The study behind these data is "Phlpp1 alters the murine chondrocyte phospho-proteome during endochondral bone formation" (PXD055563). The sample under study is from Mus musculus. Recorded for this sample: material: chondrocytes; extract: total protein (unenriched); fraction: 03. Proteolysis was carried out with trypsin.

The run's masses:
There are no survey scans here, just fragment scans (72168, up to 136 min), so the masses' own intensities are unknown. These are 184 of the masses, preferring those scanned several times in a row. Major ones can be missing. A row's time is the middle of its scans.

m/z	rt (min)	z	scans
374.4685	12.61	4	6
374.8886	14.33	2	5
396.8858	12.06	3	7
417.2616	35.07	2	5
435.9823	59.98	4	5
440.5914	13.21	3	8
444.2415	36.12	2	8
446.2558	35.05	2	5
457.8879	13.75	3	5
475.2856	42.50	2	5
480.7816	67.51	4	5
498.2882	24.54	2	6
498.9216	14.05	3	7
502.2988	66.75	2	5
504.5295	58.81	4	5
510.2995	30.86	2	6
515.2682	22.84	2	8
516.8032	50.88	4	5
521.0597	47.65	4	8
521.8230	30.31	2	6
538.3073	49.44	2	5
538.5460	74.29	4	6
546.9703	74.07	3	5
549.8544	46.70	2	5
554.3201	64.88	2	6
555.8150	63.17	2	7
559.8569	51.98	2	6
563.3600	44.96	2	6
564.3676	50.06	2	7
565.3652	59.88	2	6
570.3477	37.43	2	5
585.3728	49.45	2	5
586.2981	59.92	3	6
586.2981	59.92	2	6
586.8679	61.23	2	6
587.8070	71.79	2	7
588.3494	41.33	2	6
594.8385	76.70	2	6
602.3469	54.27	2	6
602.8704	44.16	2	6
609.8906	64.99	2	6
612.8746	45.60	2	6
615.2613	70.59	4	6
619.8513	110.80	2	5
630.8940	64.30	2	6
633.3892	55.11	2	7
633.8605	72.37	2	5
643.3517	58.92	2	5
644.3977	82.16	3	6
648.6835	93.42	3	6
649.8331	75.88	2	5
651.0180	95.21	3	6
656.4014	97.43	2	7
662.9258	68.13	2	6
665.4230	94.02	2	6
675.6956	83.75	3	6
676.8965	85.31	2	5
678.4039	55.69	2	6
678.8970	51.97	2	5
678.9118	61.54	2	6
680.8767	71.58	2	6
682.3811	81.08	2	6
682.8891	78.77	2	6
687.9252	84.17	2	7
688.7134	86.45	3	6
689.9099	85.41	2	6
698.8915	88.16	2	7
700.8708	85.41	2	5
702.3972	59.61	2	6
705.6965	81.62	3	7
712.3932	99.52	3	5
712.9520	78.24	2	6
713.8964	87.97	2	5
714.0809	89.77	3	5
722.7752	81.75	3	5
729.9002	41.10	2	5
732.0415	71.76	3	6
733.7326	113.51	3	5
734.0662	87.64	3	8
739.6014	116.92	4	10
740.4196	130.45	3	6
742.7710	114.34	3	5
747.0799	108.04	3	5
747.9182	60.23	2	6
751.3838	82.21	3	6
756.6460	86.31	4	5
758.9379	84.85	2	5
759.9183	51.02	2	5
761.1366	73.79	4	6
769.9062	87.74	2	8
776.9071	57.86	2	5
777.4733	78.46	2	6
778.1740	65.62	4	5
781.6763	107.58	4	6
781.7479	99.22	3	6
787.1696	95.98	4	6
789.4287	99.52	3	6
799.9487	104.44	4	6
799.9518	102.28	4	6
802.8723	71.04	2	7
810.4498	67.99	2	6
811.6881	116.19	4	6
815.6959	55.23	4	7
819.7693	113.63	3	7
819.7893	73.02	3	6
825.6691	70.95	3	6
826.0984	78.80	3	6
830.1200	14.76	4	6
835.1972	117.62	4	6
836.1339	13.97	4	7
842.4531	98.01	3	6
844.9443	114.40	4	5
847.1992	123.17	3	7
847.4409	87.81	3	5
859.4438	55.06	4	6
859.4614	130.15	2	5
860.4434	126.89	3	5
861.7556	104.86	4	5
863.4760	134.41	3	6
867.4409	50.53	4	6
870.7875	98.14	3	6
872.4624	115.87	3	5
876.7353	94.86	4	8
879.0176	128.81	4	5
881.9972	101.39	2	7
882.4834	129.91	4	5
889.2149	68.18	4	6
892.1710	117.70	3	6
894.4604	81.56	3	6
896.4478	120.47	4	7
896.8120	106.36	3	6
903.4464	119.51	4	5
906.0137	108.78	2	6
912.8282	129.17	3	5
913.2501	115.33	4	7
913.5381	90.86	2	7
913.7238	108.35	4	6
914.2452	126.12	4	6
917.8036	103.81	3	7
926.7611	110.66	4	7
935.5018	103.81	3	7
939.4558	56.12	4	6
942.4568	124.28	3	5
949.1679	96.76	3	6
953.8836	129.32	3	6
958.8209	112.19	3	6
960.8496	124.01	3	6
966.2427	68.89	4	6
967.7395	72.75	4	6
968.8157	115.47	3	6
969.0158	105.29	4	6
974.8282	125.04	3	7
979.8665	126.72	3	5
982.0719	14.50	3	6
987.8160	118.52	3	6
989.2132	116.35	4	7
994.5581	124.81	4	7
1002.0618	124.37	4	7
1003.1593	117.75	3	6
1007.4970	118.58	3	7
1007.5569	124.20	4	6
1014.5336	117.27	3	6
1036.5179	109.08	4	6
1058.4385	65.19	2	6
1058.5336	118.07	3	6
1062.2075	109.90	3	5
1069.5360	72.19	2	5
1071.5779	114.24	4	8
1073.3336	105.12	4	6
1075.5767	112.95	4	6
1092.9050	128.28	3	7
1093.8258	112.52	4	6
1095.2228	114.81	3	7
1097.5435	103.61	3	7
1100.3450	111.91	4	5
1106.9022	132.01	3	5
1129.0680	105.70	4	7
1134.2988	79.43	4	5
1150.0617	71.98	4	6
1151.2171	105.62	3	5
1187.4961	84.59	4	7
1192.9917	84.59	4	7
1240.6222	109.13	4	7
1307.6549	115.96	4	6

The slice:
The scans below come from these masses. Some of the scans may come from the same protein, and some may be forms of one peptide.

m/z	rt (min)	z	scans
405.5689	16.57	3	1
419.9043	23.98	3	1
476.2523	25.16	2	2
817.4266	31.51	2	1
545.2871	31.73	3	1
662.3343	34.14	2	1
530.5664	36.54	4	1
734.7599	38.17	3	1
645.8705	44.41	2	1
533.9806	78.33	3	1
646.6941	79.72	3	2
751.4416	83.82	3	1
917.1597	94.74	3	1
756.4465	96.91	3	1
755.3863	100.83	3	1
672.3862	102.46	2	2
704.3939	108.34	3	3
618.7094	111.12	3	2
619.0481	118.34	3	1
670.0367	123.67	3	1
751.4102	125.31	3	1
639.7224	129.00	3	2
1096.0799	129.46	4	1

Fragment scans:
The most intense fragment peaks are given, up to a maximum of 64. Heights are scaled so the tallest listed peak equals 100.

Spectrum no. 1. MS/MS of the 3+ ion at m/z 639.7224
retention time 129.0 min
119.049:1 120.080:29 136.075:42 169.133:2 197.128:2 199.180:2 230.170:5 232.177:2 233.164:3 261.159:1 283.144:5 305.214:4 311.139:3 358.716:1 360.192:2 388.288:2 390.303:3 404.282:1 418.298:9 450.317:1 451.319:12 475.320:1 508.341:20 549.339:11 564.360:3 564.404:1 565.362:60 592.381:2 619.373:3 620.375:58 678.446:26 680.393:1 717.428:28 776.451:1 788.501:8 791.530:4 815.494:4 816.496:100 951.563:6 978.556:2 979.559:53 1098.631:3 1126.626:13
Interpreted peaks: 120.080 imm F, 136.075 imm Y, 169.133 internal-PV-CO, 197.128 internal-PV, 233.164 internal-FI-CO, 261.159 internal-FI, 283.144 internal-YF-CO, 305.214 intact tag, 311.139 internal-YF, 360.192 internal-PVY, 390.303 a_1, 418.298 b_1, 451.319 y_1, 508.341 y_2, 549.339 b_2, 565.362 y_3, 592.381 a_3, 620.375 b_3, 678.446 y_4, 717.428 b_4, 788.501 a_5, 791.530 y_5, 816.496 b_5, 951.563 a_6, 979.559 b_6, 1098.631 a_7, 1126.626 b_7
Possible sequences:
- [TMTpro]-IMAPVYFILGGK[TMTpro] | very strong, 99%
From: Acid ceramidase (Asah1, Q9WV54)

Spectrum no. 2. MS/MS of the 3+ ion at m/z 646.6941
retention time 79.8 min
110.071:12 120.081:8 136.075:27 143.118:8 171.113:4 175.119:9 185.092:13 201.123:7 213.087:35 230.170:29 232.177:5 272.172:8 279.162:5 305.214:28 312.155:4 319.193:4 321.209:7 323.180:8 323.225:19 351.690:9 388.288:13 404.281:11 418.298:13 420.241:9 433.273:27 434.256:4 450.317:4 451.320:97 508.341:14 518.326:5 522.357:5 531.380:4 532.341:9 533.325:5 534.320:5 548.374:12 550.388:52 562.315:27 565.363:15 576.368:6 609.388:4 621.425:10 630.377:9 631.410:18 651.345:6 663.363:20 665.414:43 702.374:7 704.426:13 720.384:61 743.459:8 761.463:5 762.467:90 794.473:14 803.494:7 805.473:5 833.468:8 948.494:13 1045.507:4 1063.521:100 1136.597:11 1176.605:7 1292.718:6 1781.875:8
Interpreted peaks: 143.118 internal-GI-CO, 171.113 internal-GI, 185.092 internal-PD-CO, 213.087 internal-PD, 305.214 intact tag, 312.155 internal-PDV, 433.273 b_1, 451.320 y_1, 534.320 a_2, 550.388 y_2, 562.315 b_2, 663.363 b_3, 665.414 y_3, 702.374 b_4-H2O, 720.384 b_4, 762.467 y_4, 805.473 a_5, 833.468 b_5, 948.494 b_6, 1045.507 b_7-H2O, 1063.521 b_7, 1176.605 b_8
Possible sequences:
- [TMTpro]-QETGIDDIPDVK[TMTpro] | very strong, 99%
From: Volume-regulated anion channel subunit LRRC8C (Lrrc8c, Q8R502)

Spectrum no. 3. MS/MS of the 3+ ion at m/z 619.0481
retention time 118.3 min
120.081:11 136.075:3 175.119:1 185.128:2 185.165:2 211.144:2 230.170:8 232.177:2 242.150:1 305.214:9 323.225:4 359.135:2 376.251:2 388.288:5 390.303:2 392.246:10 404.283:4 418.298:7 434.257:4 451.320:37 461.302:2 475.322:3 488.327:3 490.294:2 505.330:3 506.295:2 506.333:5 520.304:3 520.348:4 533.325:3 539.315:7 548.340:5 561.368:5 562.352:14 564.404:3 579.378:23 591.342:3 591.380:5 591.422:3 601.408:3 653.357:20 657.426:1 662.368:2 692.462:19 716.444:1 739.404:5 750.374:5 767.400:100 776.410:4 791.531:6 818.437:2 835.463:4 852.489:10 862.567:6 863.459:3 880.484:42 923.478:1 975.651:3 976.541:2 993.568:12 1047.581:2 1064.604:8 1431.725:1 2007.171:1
Interpreted peaks: 120.081 imm F, 185.128 internal-LA, 242.150 internal-LQ, 305.214 intact tag, 392.246 b_1, 451.320 y_1, 488.327 y_6++, 539.315 b_2, 561.368 y_2-H2O, 562.352 y_2-NH3, 579.378 y_2, 653.357 b_3, 692.462 y_3, 739.404 a_4, 750.374 b_4-NH3, 767.400 b_4, 791.531 y_4, 852.489 a_5, 862.567 y_5, 863.459 b_5-NH3, 880.484 b_5, 975.651 y_6, 976.541 b_6-NH3, 993.568 b_6, 1047.581 b_7-NH3, 1064.604 b_7
Possible sequences:
- [TMTpro]-SFNNILAVLQK[TMTpro] | very strong, 99%
From: ATPase family, AAA domain containing 2B (Atad2b, E9Q166)

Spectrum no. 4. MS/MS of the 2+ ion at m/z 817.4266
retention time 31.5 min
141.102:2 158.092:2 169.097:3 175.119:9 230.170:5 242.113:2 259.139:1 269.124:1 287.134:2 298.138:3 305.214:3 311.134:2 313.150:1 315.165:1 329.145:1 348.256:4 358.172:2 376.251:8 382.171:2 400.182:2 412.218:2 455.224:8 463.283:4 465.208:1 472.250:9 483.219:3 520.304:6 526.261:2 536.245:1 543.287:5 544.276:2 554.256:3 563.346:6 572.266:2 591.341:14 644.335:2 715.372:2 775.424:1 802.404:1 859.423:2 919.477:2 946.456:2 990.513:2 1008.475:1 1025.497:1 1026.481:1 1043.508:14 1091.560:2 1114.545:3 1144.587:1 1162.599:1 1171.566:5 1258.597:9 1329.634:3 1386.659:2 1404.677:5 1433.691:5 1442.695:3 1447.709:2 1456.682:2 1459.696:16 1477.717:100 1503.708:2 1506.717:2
Interpreted peaks: 158.092 y_1-NH3, 175.119 y_1, 242.113 internal-PSG, 287.134 y_2-NH3, 298.138 internal-PAE, 305.214 intact tag, 313.150 internal-SGAP, 329.145 internal-PSGS, 348.256 a_1, 358.172 y_3-NH3, 376.251 b_1, 400.182 internal-PSGSA, 455.224 y_4-NH3, 463.283 b_2, 472.250 y_4, 520.304 b_3, 526.261 y_5-NH3, 543.287 y_5, 563.346 a_4, 591.341 b_4, 644.335 y_6, 715.372 y_7, 775.424 b_6, 802.404 y_8, 859.423 y_9, 919.477 b_8, 946.456 y_10, 990.513 b_9, 1025.497 y_11-H2O, 1026.481 y_11-NH3, 1043.508 y_11, 1091.560 b_10, 1114.545 y_12, 1144.587 b_11-H2O, 1162.599 b_11, 1171.566 y_13, 1258.597 y_14
Possible sequences:
- [TMTpro]-ASGAPSGSATAPAER | very strong, 99%
From: Isoform 2 of Negative elongation factor B (Nelfb, Q8C4Y3-3) (or a close relative)

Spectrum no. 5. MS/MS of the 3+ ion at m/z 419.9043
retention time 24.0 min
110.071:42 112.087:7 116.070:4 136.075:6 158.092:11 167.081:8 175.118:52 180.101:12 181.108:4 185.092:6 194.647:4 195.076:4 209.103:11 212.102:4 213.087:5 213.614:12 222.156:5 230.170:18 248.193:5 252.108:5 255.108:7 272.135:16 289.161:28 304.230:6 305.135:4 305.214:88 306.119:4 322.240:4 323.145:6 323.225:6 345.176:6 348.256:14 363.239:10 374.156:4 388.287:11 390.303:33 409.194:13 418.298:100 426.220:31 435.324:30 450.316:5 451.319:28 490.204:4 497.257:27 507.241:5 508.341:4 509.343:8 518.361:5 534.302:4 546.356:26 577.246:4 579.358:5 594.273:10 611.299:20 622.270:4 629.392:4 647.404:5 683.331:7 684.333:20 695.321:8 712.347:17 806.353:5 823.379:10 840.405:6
Interpreted peaks: 110.071 imm H, 112.087 imm R-NH3, 158.092 y_1-NH3, 175.118 y_1, 181.108 internal-AH-CO, 209.103 internal-AH, 213.614 y_3++, 252.108 internal-HN, 272.135 y_2-NH3, 289.161 y_2, 305.214 intact tag, 323.145 internal-NAH, 390.303 a_1, 409.194 y_3-NH3, 418.298 b_1, 426.220 y_3, 497.257 y_4, 518.361 a_2, 546.356 b_2, 594.273 y_5-NH3, 611.299 y_5, 629.392 b_3-H2O, 647.404 b_3, 695.321 y_6-NH3, 712.347 y_6, 823.379 y_7-NH3, 840.405 y_7
Possible sequences:
- [TMTpro]-LQTNAHNR | very strong, 99%
From: Volume-regulated anion channel subunit LRRC8C (Lrrc8c, Q8R502)

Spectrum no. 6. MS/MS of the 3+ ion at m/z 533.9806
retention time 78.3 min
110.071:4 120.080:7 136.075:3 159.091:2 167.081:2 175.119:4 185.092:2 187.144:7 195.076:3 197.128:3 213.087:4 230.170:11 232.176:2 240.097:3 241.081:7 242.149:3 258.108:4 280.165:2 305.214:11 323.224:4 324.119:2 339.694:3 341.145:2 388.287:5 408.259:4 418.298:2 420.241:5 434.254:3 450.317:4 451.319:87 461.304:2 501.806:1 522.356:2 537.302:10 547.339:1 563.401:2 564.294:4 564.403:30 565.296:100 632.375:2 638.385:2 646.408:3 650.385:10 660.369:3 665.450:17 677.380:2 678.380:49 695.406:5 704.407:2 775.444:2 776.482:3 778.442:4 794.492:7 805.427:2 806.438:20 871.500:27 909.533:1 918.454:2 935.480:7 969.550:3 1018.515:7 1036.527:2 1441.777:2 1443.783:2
Interpreted peaks: 240.097 internal-QE-H2O, 242.149 internal-LQ, 258.108 internal-QE, 305.214 intact tag, 408.259 a_1, 451.319 y_1, 537.302 a_2, 564.403 y_2, 565.296 b_2, 650.385 a_3, 660.369 b_3-H2O, 665.450 y_3, 678.380 b_3, 776.482 y_4-H2O, 778.442 a_4, 794.492 y_4, 806.438 b_4, 918.454 b_5-NH3, 935.480 b_5, 1018.515 b_6-H2O, 1036.527 b_6
Possible sequences:
- [TMTpro]-MELQETIK[TMTpro] | very strong, 99%
From: NADH dehydrogenase [ubiquinone] 1 alpha subcomplex subunit 6 (Ndufa6, Q9CQZ5)

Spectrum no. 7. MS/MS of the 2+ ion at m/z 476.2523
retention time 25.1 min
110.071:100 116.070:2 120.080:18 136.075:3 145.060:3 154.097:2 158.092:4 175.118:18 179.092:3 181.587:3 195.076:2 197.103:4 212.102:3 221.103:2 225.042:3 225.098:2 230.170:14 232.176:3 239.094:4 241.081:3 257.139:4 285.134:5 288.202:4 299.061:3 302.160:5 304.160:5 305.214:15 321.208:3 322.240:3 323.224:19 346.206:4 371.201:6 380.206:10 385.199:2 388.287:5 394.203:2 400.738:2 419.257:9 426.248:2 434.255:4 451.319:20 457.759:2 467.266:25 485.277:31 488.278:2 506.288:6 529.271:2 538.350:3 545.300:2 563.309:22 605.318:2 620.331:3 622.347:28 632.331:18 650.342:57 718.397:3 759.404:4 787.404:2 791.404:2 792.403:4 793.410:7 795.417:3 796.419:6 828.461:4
Interpreted peaks: nothing assigned
Possible sequences: none found

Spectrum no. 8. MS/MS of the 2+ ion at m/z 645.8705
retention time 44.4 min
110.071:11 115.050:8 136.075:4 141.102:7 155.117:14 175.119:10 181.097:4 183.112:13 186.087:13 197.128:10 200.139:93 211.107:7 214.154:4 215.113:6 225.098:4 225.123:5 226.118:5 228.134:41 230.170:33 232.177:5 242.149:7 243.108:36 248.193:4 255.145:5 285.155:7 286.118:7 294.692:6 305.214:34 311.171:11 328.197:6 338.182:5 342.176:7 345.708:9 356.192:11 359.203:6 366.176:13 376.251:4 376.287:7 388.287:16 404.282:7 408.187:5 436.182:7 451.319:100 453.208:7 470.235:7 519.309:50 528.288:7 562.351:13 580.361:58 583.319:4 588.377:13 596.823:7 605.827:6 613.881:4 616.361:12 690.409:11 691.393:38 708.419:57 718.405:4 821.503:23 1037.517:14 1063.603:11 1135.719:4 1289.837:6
Interpreted peaks: 115.050 internal-GG, 186.087 internal-GQ, 200.139 a_2, 211.107 b_2-NH3, 214.154 internal-QI-CO, 228.134 b_2, 242.149 internal-QI, 243.108 internal-GGQ, 285.155 b_3, 305.214 intact tag, 342.176 b_4, 356.192 internal-IGGQ, 451.319 y_1, 453.208 b_5-NH3, 470.235 b_5, 562.351 y_2-H2O, 580.361 y_2, 583.319 b_6, 690.409 y_3-H2O, 691.393 y_3-NH3, 708.419 y_3, 821.503 y_4, 1063.603 y_7
Possible sequences:
- NIGGQIQEK[TMTpro] | very strong, 99%
From: Protein unc-45 homolog A (Unc45a, Q99KD5)

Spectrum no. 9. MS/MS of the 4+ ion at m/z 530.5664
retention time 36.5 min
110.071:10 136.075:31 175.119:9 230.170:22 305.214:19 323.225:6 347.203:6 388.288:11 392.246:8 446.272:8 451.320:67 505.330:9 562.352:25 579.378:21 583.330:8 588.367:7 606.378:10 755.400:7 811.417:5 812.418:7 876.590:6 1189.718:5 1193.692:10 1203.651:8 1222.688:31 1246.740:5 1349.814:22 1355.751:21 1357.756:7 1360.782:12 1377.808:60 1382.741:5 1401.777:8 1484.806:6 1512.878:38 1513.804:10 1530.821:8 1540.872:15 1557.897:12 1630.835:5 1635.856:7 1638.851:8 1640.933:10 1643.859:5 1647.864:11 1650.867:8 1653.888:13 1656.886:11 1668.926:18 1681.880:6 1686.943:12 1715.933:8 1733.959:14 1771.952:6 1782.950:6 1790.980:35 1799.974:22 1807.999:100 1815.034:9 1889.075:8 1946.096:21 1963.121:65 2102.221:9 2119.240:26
Interpreted peaks: 136.075 imm Y, 305.214 intact tag, 451.320 y_1, 562.352 y_2-NH3, 579.378 y_2, 876.590 b_2-NH3, 1189.718 b_5-NH3, 1246.740 b_6-NH3, 1349.814 a_7, 1360.782 b_7-NH3, 1377.808 b_7, 1382.741 y_9, 1512.878 a_8, 1540.872 b_8, 1640.933 a_9, 1668.926 b_9, 2119.240 parent
Possible sequences:
- [TMTpro]-K[TMTpro]RPSEGNYQK[TMTpro] | strong, 90%
From: F-box/WD repeat-containing protein 11 (Fbxw11, Q5SRY7)
Probably mixed in: [TMTpro]-SLTATGGNHVTAR, charge 3, m/z 530.30; its peaks: 175.119 y_1, 347.203 y_3, 446.272 y_4, 505.330 b_2, 583.330 y_5, 606.378 b_3, 811.417 y_8

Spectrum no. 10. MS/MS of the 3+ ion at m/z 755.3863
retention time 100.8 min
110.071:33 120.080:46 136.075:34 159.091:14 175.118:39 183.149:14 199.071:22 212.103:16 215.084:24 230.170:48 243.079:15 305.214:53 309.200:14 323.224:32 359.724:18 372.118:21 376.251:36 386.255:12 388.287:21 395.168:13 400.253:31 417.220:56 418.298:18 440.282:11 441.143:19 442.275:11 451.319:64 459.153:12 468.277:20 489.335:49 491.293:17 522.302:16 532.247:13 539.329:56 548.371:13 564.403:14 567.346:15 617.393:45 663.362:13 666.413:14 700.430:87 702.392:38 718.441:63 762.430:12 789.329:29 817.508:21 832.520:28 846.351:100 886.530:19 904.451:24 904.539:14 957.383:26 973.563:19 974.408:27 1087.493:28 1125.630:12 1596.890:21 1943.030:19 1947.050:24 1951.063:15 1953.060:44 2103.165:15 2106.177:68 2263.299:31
Interpreted peaks: 175.118 y_1, 305.214 intact tag, 376.251 b_1, 395.168 y_7++, 417.220 y_4, 489.335 b_2, 532.247 y_5, 617.393 b_3, 700.430 b_4-H2O, 718.441 b_4, 789.329 y_7, 817.508 b_5, 846.351 y_8, 886.530 b_6-H2O, 904.539 b_6, 957.383 y_9-NH3, 974.408 y_9, 1087.493 y_10
Possible sequences:
- [TMTpro]-AIQTVSC[Carbamidomethyl]LLQGPC[Carbamidomethyl]DAGNR | very strong, 99%
From: Protein unc-45 homolog A (Unc45a, Q99KD5)

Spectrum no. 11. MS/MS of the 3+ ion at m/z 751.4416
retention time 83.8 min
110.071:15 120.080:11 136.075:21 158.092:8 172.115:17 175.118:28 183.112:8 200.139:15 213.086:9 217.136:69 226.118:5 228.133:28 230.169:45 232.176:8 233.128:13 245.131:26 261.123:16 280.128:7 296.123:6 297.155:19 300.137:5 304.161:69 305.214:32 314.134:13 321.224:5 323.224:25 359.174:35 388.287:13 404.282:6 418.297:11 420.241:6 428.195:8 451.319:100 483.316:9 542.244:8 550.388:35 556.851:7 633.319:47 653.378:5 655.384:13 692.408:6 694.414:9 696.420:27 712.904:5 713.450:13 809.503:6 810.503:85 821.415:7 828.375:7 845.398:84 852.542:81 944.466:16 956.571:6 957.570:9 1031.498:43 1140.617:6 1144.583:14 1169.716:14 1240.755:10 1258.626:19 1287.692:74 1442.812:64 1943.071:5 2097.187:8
Interpreted peaks: 120.080 imm F, 136.075 imm Y, 305.214 intact tag, 451.319 y_1, 483.316 b_3++, 550.388 y_2, 556.851 b_4++, 655.384 b_7-H2O++, 696.420 y_3-NH3, 712.904 b_8-H2O++, 713.450 y_3, 810.503 y_4, 852.542 b_2, 1140.617 y_8, 1169.716 b_5, 1240.755 b_6, 1287.692 y_9, 1442.812 b_8
Possible sequences:
- [TMTpro]-K[TMTpro]DIFGASDPYVK[TMTpro] | very strong, 98%
From: E3 ubiquitin-protein ligase NEDD4-like (Nedd4l, Q8CFI0)

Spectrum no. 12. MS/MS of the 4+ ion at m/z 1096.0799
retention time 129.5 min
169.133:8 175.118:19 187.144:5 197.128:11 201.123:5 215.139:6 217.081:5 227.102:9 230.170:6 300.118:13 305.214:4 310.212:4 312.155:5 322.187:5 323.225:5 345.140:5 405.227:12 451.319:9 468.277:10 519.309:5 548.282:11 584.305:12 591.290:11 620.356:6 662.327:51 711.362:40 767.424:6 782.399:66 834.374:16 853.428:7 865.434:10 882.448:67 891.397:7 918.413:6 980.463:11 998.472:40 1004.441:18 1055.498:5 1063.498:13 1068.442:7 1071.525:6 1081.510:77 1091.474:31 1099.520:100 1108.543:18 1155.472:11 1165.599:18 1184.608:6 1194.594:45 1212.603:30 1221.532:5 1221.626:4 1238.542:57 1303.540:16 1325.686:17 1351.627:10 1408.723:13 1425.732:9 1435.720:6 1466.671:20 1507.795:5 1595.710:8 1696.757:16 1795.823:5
Interpreted peaks: nothing assigned
Possible sequences: unknown
A peptide near this m/z would explain some peaks: [TMTpro]-YDQATDTILTVTENIFSSM[Oxidation]GDAGEMVR, charge 3, m/z 1095.53; its peaks: 175.118 y_1, 405.227 y_3, 591.290 y_5, 662.327 y_6, 711.362 b_3, 782.399 b_4, 834.374 y_8, 998.472 b_6, 1068.442 y_10, 1099.520 b_7, 1155.472 y_11, 1212.603 b_8, 1325.686 b_9

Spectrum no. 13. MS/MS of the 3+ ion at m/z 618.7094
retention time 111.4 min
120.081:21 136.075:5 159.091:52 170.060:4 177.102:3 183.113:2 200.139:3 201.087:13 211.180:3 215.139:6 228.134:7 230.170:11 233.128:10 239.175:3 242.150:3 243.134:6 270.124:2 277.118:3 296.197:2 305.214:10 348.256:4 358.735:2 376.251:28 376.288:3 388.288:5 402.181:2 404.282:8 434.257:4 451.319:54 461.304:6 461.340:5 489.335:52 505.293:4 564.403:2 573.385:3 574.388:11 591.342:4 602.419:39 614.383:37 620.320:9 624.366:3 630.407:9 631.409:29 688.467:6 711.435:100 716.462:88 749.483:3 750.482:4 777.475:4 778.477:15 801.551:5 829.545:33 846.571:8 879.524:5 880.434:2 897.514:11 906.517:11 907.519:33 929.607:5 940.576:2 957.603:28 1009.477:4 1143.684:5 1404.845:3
Interpreted peaks: 136.075 imm Y, 159.091 imm W, 200.139 internal-LN-CO, 228.134 internal-LN, 242.150 internal-LQ, 305.214 intact tag, 348.256 a_1, 376.251 b_1, 451.319 y_1, 461.340 a_2, 489.335 b_2, 602.419 b_3, 614.383 y_2, 688.467 a_4, 711.435 y_3, 716.462 b_4, 801.551 a_5, 829.545 b_5, 897.514 y_4, 929.607 a_6, 940.576 b_6-NH3, 957.603 b_6, 1143.684 b_7
Possible sequences:
- [TMTpro]-AILNLQWPYK[TMTpro] | very strong, 99%
From: Integrin alpha-V (Itgav, P43406)

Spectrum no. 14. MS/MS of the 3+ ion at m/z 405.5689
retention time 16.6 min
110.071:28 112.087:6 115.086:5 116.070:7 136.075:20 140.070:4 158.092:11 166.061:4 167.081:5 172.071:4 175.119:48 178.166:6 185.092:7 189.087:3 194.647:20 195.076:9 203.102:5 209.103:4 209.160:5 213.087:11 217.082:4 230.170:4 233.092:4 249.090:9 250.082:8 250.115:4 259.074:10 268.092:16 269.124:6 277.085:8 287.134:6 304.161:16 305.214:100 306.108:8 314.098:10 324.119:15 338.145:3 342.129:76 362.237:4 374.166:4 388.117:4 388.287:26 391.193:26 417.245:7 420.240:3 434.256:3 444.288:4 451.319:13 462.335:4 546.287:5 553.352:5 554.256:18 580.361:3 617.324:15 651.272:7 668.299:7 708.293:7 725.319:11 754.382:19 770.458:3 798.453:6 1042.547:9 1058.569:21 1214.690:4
Interpreted peaks: 110.071 imm H, 112.087 imm R-NH3, 158.092 y_1-NH3, 175.119 y_1, 287.134 y_2-NH3, 304.161 y_2, 305.214 intact tag, 338.145 internal-HAE, 417.245 y_3, 546.287 y_4, 580.361 b_2-H2O, 617.324 y_5, 754.382 y_6, 770.458 a_4, 798.453 b_4, 1214.690 parent
Possible sequences:
- [TMTpro]-RHAELER | very strong, 99%
From: Cytoplasmic 60S subunit biogenesis factor ZNF622 (Znf622, Q91VY9)

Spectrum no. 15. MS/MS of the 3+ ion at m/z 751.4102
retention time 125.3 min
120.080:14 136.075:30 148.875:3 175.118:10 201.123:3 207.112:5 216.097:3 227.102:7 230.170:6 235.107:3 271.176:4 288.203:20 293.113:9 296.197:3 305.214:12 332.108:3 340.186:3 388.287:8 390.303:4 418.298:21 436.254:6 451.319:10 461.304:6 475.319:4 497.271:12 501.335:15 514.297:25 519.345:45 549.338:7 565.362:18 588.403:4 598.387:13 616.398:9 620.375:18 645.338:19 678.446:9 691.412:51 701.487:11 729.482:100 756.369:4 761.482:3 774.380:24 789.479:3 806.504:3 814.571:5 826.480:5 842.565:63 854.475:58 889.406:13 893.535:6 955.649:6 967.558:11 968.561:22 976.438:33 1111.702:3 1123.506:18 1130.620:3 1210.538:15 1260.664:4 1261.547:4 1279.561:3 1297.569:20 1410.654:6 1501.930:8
Interpreted peaks: 120.080 imm F, 175.118 y_1, 201.123 internal-LS, 207.112 internal-SF-CO, 227.102 internal-PE, 235.107 internal-SF, 271.176 y_2-NH3, 288.203 y_2, 305.214 intact tag, 332.108 internal-SDE, 340.186 internal-PEI, 390.303 a_1, 418.298 b_1, 497.271 y_4-NH3, 501.335 b_2-H2O, 514.297 y_4, 519.345 b_2, 588.403 a_3, 598.387 b_3-H2O, 616.398 b_3, 645.338 y_5, 701.487 a_4, 729.482 b_4, 756.369 y_6-H2O, 774.380 y_6, 814.571 a_5, 842.565 b_5, 889.406 y_7, 955.649 b_6, 976.438 y_8, 1111.702 b_8-H2O, 1123.506 y_9, 1210.538 y_10, 1279.561 y_11-H2O, 1297.569 y_11, 1410.654 y_12
Possible sequences:
- [TMTpro]-LTPLLLSSFSDEMPEIR | very strong, 99%
From: Dynein axonemal assembly factor 5 (Dnaaf5, B9EJR8)
Probably mixed in: [TMTpro]-MLAAYLYEVSQLK[TMTpro]N, charge 3, m/z 751.09; its peaks: 549.338 b_2, 565.362 y_2, 620.375 b_3, 678.446 y_3, 691.412 b_4, 806.504 y_4, 854.475 b_5, 893.535 y_5, 967.558 b_6, 1130.620 b_7

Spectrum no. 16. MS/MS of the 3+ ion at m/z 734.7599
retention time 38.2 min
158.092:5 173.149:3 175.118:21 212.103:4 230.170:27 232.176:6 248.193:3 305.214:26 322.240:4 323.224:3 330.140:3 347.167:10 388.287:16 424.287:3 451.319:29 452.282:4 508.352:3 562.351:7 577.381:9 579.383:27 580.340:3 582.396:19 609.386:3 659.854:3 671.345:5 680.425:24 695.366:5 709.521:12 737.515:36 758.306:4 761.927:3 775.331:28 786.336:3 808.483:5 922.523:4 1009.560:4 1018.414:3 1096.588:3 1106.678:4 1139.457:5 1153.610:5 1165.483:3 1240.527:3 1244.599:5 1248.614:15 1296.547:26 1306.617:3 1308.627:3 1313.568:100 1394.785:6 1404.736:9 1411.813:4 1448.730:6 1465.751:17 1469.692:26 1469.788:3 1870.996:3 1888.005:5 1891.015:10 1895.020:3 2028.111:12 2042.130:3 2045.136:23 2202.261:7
Interpreted peaks: 305.214 intact tag, 330.140 internal-SNQ, 451.319 y_1, 562.351 y_2-NH3, 579.383 y_2, 680.425 y_3, 709.521 a_1, 737.515 b_1, 761.927 b_9++, 808.483 y_4, 922.523 y_5, 1009.560 y_6, 1096.588 y_7, 1106.678 b_5, 1153.610 y_8, 1394.785 b_8, 1448.730 y_11-NH3, 1465.751 y_11, 2202.261 parent
Possible sequences:
- [TMTpro]-K[TMTpro]PNTGSSNQTQK[TMTpro] | very strong, 99%
From: Cytoskeleton-associated protein 2-like (Ckap2l, Q7TS74)
Probably mixed in: [TMTpro]-FQDNNAEGDR, charge 2, m/z 735.35; its peaks: 175.118 y_1, 347.167 y_3, 580.340 b_2, 695.366 b_3, 775.331 y_7, 1018.414 y_9

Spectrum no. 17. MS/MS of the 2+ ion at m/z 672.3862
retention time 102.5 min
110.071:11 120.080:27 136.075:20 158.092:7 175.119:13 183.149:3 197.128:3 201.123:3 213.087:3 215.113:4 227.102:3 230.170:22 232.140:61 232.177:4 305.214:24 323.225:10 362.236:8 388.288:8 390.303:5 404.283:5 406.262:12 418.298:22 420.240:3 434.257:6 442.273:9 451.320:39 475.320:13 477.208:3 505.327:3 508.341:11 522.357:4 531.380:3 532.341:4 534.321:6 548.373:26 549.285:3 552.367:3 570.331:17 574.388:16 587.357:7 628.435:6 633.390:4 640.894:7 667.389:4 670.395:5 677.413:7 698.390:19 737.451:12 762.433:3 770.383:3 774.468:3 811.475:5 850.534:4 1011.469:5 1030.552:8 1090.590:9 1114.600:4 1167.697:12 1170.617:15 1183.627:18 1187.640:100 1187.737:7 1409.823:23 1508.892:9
Interpreted peaks: 120.080 imm F, 136.075 imm Y, 158.092 y_1-NH3, 175.119 y_1, 215.113 y_2-NH3, 232.140 y_2, 305.214 intact tag, 362.236 b_1, 475.320 b_2, 477.208 y_4-NH3, 574.388 b_3, 737.451 b_4, 770.383 y_6, 850.534 b_5
Possible sequences:
- [TMTpro]-GLVYIFN[Deamidated]GR | very strong, 99%
From: Integrin alpha-V (Itgav, P43406)

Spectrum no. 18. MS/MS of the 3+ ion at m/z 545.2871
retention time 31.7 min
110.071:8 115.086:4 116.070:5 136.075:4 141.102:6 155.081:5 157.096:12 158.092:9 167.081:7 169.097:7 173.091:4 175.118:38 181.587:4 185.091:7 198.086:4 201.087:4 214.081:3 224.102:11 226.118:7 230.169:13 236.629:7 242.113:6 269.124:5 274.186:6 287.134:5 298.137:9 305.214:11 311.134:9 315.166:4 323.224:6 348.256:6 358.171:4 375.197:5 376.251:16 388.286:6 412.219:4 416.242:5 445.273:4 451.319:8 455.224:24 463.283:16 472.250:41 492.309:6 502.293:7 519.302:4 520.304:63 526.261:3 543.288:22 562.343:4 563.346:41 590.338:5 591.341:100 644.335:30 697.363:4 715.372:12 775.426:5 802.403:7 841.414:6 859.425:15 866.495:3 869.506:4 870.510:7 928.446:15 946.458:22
The same neutral mass as scan 4, at another charge and at about the same time. Shared peaks include that scan's y_1, y_4, y_5, y_6, y_7, y_8, y_9 and y_10.
Interpreted peaks: 141.102 internal-AP-CO, 155.081 internal-AT-H2O, 157.096 internal-PS-CO, 158.092 y_1-NH3, 167.081 internal-PS-H2O, 169.097 internal-AP, 173.091 internal-AT, 175.118 y_1, 185.091 internal-PS, 201.087 internal-AE, 224.102 internal-PSG-H2O, 226.118 internal-GAP, 236.629 y_4++, 242.113 internal-PSG, 287.134 y_2-NH3, 298.137 internal-PAE, 305.214 intact tag, 348.256 a_1, 358.171 y_3-NH3, 375.197 y_3, 376.251 b_1, 445.273 b_2-H2O, 455.224 y_4-NH3, 463.283 b_2, 472.250 y_4, 492.309 a_3, 502.293 b_3-H2O, 520.304 b_3, 526.261 y_5-NH3, 543.288 y_5, 563.346 a_4, 591.341 b_4, 644.335 y_6, 697.363 y_7-H2O, 715.372 y_7, 775.426 b_6, 802.403 y_8, 841.414 y_9-H2O, 859.425 y_9, 928.446 y_10-H2O, 946.458 y_10
Possible sequences:
- [TMTpro]-ASGAPSGSATAPAER | very strong, 99%
From: Isoform 2 of Negative elongation factor B (Nelfb, Q8C4Y3-3) (or a close relative)

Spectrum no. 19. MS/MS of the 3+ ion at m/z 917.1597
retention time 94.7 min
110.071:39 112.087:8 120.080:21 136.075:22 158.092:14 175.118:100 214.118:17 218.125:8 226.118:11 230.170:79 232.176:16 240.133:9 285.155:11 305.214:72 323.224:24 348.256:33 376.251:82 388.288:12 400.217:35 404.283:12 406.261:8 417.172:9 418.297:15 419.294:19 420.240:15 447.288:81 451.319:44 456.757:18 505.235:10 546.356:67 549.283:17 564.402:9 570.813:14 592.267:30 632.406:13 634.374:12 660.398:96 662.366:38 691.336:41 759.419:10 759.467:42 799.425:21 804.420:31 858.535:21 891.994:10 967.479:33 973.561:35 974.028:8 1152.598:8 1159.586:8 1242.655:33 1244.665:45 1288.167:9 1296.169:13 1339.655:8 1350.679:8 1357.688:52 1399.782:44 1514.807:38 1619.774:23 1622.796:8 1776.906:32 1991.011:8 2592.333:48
Interpreted peaks: 112.087 imm R-NH3, 120.080 imm F, 136.075 imm Y, 158.092 y_1-NH3, 175.118 y_1, 214.118 internal-VN, 285.155 internal-AVN, 305.214 intact tag, 348.256 a_1, 376.251 b_1, 417.172 y_4-NH3, 419.294 a_2, 447.288 b_2, 505.235 y_5, 546.356 b_3, 592.267 y_6, 632.406 a_4, 660.398 b_4, 691.336 y_7, 759.467 b_5, 804.420 y_8, 858.535 b_6, 891.994 b_11++, 967.479 y_9, 973.561 b_7, 1288.167 b_19++, 1350.679 b_10, 1399.782 y_10, 1514.807 y_11, 1776.906 y_13, 1991.011 y_15
Possible sequences:
- [TMTpro]-AAVNVVDFDDK[TMTpro]YIVSASGDR | very strong, 99%
From: F-box/WD repeat-containing protein 11 (Fbxw11, Q5SRY7) (or a close relative)

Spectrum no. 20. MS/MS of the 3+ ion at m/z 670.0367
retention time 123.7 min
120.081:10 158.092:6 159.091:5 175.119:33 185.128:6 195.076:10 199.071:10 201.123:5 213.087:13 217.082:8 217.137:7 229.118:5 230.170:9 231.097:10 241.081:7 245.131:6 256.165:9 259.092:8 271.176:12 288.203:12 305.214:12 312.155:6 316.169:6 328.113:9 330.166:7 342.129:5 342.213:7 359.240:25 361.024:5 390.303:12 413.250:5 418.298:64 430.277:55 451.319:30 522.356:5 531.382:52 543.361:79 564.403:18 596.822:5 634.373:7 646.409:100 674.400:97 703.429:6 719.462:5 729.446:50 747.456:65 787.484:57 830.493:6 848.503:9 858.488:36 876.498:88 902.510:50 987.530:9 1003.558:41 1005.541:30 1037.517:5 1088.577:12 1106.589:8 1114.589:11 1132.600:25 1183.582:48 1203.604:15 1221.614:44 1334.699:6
Interpreted peaks: 158.092 y_1-NH3, 175.119 y_1, 185.128 internal-LA, 199.071 internal-DT-H2O, 201.123 internal-LD-CO, 213.087 internal-TE-H2O, 217.082 internal-DT, 217.137 internal-LM-CO, 229.118 internal-LD, 231.097 internal-TE, 241.081 internal-EE-H2O, 245.131 internal-LM, 256.165 internal-LAA, 259.092 internal-EE, 271.176 y_2-NH3, 288.203 y_2, 305.214 intact tag, 312.155 internal-LDT-H2O, 316.169 internal-MLA, 330.166 internal-LDT, 342.213 y_3-NH3, 359.240 y_3, 390.303 a_1, 413.250 y_4-NH3, 418.298 b_1, 430.277 y_4, 531.382 b_2, 543.361 y_5, 646.409 b_3, 674.400 y_6, 719.462 a_4, 729.446 b_4-H2O, 747.456 b_4, 787.484 y_7, 848.503 a_5, 858.488 b_5-H2O, 876.498 b_5, 902.510 y_8, 987.530 b_6-H2O, 1003.558 y_9, 1005.541 b_6, 1088.577 b_7-H2O, 1106.589 b_7, 1114.589 y_10-H2O, 1132.600 y_10, 1203.604 b_8-H2O, 1221.614 b_8, 1334.699 b_9
Possible sequences:
- [TMTpro]-LLDTEETDLMLAALR | very strong, 99%
From: Protein unc-45 homolog A (Unc45a, Q99KD5)

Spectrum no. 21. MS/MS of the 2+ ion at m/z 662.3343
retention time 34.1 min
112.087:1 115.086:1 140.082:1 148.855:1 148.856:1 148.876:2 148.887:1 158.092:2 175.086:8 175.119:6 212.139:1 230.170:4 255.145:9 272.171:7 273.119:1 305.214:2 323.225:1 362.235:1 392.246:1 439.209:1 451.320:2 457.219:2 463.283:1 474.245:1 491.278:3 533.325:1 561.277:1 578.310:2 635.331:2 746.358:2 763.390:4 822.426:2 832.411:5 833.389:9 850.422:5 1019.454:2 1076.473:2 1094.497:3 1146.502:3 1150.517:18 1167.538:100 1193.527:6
Interpreted peaks: 112.087 imm R-NH3, 158.092 y_1-NH3, 175.119 y_1, 255.145 y_2-NH3, 272.171 y_2, 273.119 internal-SGQ, 305.214 intact tag, 362.235 b_1, 457.219 y_3-NH3, 463.283 a_2, 474.245 y_3, 491.278 b_2, 561.277 y_4, 578.310 b_3, 635.331 b_4, 746.358 y_6, 763.390 b_5, 822.426 a_6, 832.411 b_6-H2O, 833.389 y_7, 850.422 b_6
Possible sequences:
- [TMTpro]-GESGQSW[Oxidation]PR | strong, 90%
From: Prostaglandin E synthase 3 (Ptges3, Q9R0Q7)

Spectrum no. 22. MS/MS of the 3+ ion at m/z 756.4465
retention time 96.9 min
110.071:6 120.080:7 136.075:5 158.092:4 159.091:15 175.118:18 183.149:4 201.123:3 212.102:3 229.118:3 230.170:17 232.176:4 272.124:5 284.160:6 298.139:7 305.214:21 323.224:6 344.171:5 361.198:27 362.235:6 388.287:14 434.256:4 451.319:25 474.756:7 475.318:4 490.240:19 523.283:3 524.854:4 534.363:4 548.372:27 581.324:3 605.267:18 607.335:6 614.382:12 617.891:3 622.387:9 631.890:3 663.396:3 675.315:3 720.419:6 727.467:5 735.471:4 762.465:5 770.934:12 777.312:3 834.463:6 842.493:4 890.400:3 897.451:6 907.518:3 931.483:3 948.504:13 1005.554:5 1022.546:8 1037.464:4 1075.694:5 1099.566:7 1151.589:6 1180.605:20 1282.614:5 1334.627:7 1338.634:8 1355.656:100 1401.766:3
Interpreted peaks: 136.075 imm Y, 159.091 imm W, 305.214 intact tag, 434.256 b_1, 451.319 y_1, 614.382 y_2, 631.890 b_5++, 727.467 y_3, 770.934 b_7++, 842.493 y_4, 1005.554 y_5, 1401.766 y_8
Possible sequences:
- [TMTpro]-EK[TMTpro]PLWYDIYK[TMTpro] | very strong, 99%
From: Small ribosomal subunit protein mS23 (Mrps23, Q8VE22)

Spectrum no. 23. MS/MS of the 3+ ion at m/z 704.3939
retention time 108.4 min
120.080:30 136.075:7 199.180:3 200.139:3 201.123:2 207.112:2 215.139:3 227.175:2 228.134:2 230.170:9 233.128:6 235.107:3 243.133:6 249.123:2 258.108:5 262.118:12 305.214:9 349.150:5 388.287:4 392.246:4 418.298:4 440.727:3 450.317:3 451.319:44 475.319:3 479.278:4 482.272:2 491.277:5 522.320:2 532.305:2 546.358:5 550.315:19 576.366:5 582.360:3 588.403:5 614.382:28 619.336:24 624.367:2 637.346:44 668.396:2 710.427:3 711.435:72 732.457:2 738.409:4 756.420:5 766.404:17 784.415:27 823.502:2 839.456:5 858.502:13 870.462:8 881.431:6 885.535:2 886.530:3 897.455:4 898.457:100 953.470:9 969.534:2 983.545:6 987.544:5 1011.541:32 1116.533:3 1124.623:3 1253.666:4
Interpreted peaks: 120.080 imm F, 136.075 imm Y, 199.180 internal-II-CO, 200.139 internal-NI-CO, 207.112 internal-SF-CO, 215.139 internal-IE-CO, 227.175 internal-II, 228.134 internal-NI, 235.107 internal-SF, 243.133 internal-IE, 262.118 internal-FN, 305.214 intact tag, 349.150 internal-SFN, 392.246 b_1, 451.319 y_1, 479.278 b_2, 522.320 a_3, 532.305 b_3-H2O, 550.315 b_3, 614.382 y_2, 619.336 b_4-H2O, 637.346 b_4, 711.435 y_3, 756.420 a_5, 766.404 b_5-H2O, 784.415 b_5, 858.502 y_4, 870.462 a_6, 881.431 b_6-NH3, 898.457 b_6, 969.534 y_5-H2O, 983.545 a_7, 987.544 y_5, 1011.541 b_7, 1124.623 b_8, 1253.666 b_9
Possible sequences:
- [TMTpro]-SSASFNIIEFPYK[TMTpro] | very strong, 99%
From: Integrin alpha-V (Itgav, P43406)

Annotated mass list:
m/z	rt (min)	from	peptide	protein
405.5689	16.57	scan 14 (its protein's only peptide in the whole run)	[TMTpro]-RHAELER	Znf622 (rests on one peptide)
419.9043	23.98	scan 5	[TMTpro]-LQTNAHNR	Lrrc8c
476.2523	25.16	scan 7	unknown	-
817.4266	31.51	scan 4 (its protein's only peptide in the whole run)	[TMTpro]-ASGAPSGSATAPAER	Nelfb (or a close relative) (rests on one peptide)
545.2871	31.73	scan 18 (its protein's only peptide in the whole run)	[TMTpro]-ASGAPSGSATAPAER	Nelfb (or a close relative) (rests on one peptide)
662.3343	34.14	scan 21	[TMTpro]-GESGQSW[Oxidation]PR	Ptges3
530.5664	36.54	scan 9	[TMTpro]-K[TMTpro]RPSEGNYQK[TMTpro]	Fbxw11
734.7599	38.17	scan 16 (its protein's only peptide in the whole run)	[TMTpro]-K[TMTpro]PNTGSSNQTQK[TMTpro]	Ckap2l (rests on one peptide)
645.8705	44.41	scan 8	NIGGQIQEK[TMTpro]	Unc45a
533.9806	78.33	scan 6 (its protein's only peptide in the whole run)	[TMTpro]-MELQETIK[TMTpro]	Ndufa6 (rests on one peptide)
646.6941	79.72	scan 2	[TMTpro]-QETGIDDIPDVK[TMTpro]	Lrrc8c
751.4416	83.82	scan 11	[TMTpro]-K[TMTpro]DIFGASDPYVK[TMTpro]	Nedd4l
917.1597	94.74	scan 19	[TMTpro]-AAVNVVDFDDK[TMTpro]YIVSASGDR	Fbxw11 (or a close relative)
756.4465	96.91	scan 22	[TMTpro]-EK[TMTpro]PLWYDIYK[TMTpro]	Mrps23
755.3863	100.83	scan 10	[TMTpro]-AIQTVSC[Carbamidomethyl]LLQGPC[Carbamidomethyl]DAGNR	Unc45a
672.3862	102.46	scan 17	[TMTpro]-GLVYIFN[Deamidated]GR	Itgav
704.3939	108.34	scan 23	[TMTpro]-SSASFNIIEFPYK[TMTpro]	Itgav
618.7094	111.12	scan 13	[TMTpro]-AILNLQWPYK[TMTpro]	Itgav
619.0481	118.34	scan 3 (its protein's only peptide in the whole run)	[TMTpro]-SFNNILAVLQK[TMTpro]	Atad2b (rests on one peptide)
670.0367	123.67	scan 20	[TMTpro]-LLDTEETDLMLAALR	Unc45a
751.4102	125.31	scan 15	[TMTpro]-LTPLLLSSFSDEMPEIR	Dnaaf5
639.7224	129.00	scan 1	[TMTpro]-IMAPVYFILGGK[TMTpro]	Asah1
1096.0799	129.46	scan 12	unknown	-

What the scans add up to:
- Scans 2 and 5: 2 peptides of Volume-regulated anion channel subunit LRRC8C (Lrrc8c, Q8R502). These scans cover residues 356-367 and 418-425 of its 803 residues.
- Scans 8, 10 and 20: 3 peptides of Protein unc-45 homolog A (Unc45a, Q99KD5). These scans cover residues 134-142, 203-217 and 414-431 of its 944 residues.
- Scans 9 and 19: 2 peptides of F-box/WD repeat-containing protein 11 (Fbxw11, Q5SRY7). These scans cover residues 62-71 and 364-383 of its 542 residues. 1 of the peptides could also come from a close relative.
- Scans 13, 17 and 23: 3 peptides of Integrin alpha-V (Itgav, P43406). These scans cover residues 401-409, 823-832 and 948-960 of its 1044 residues.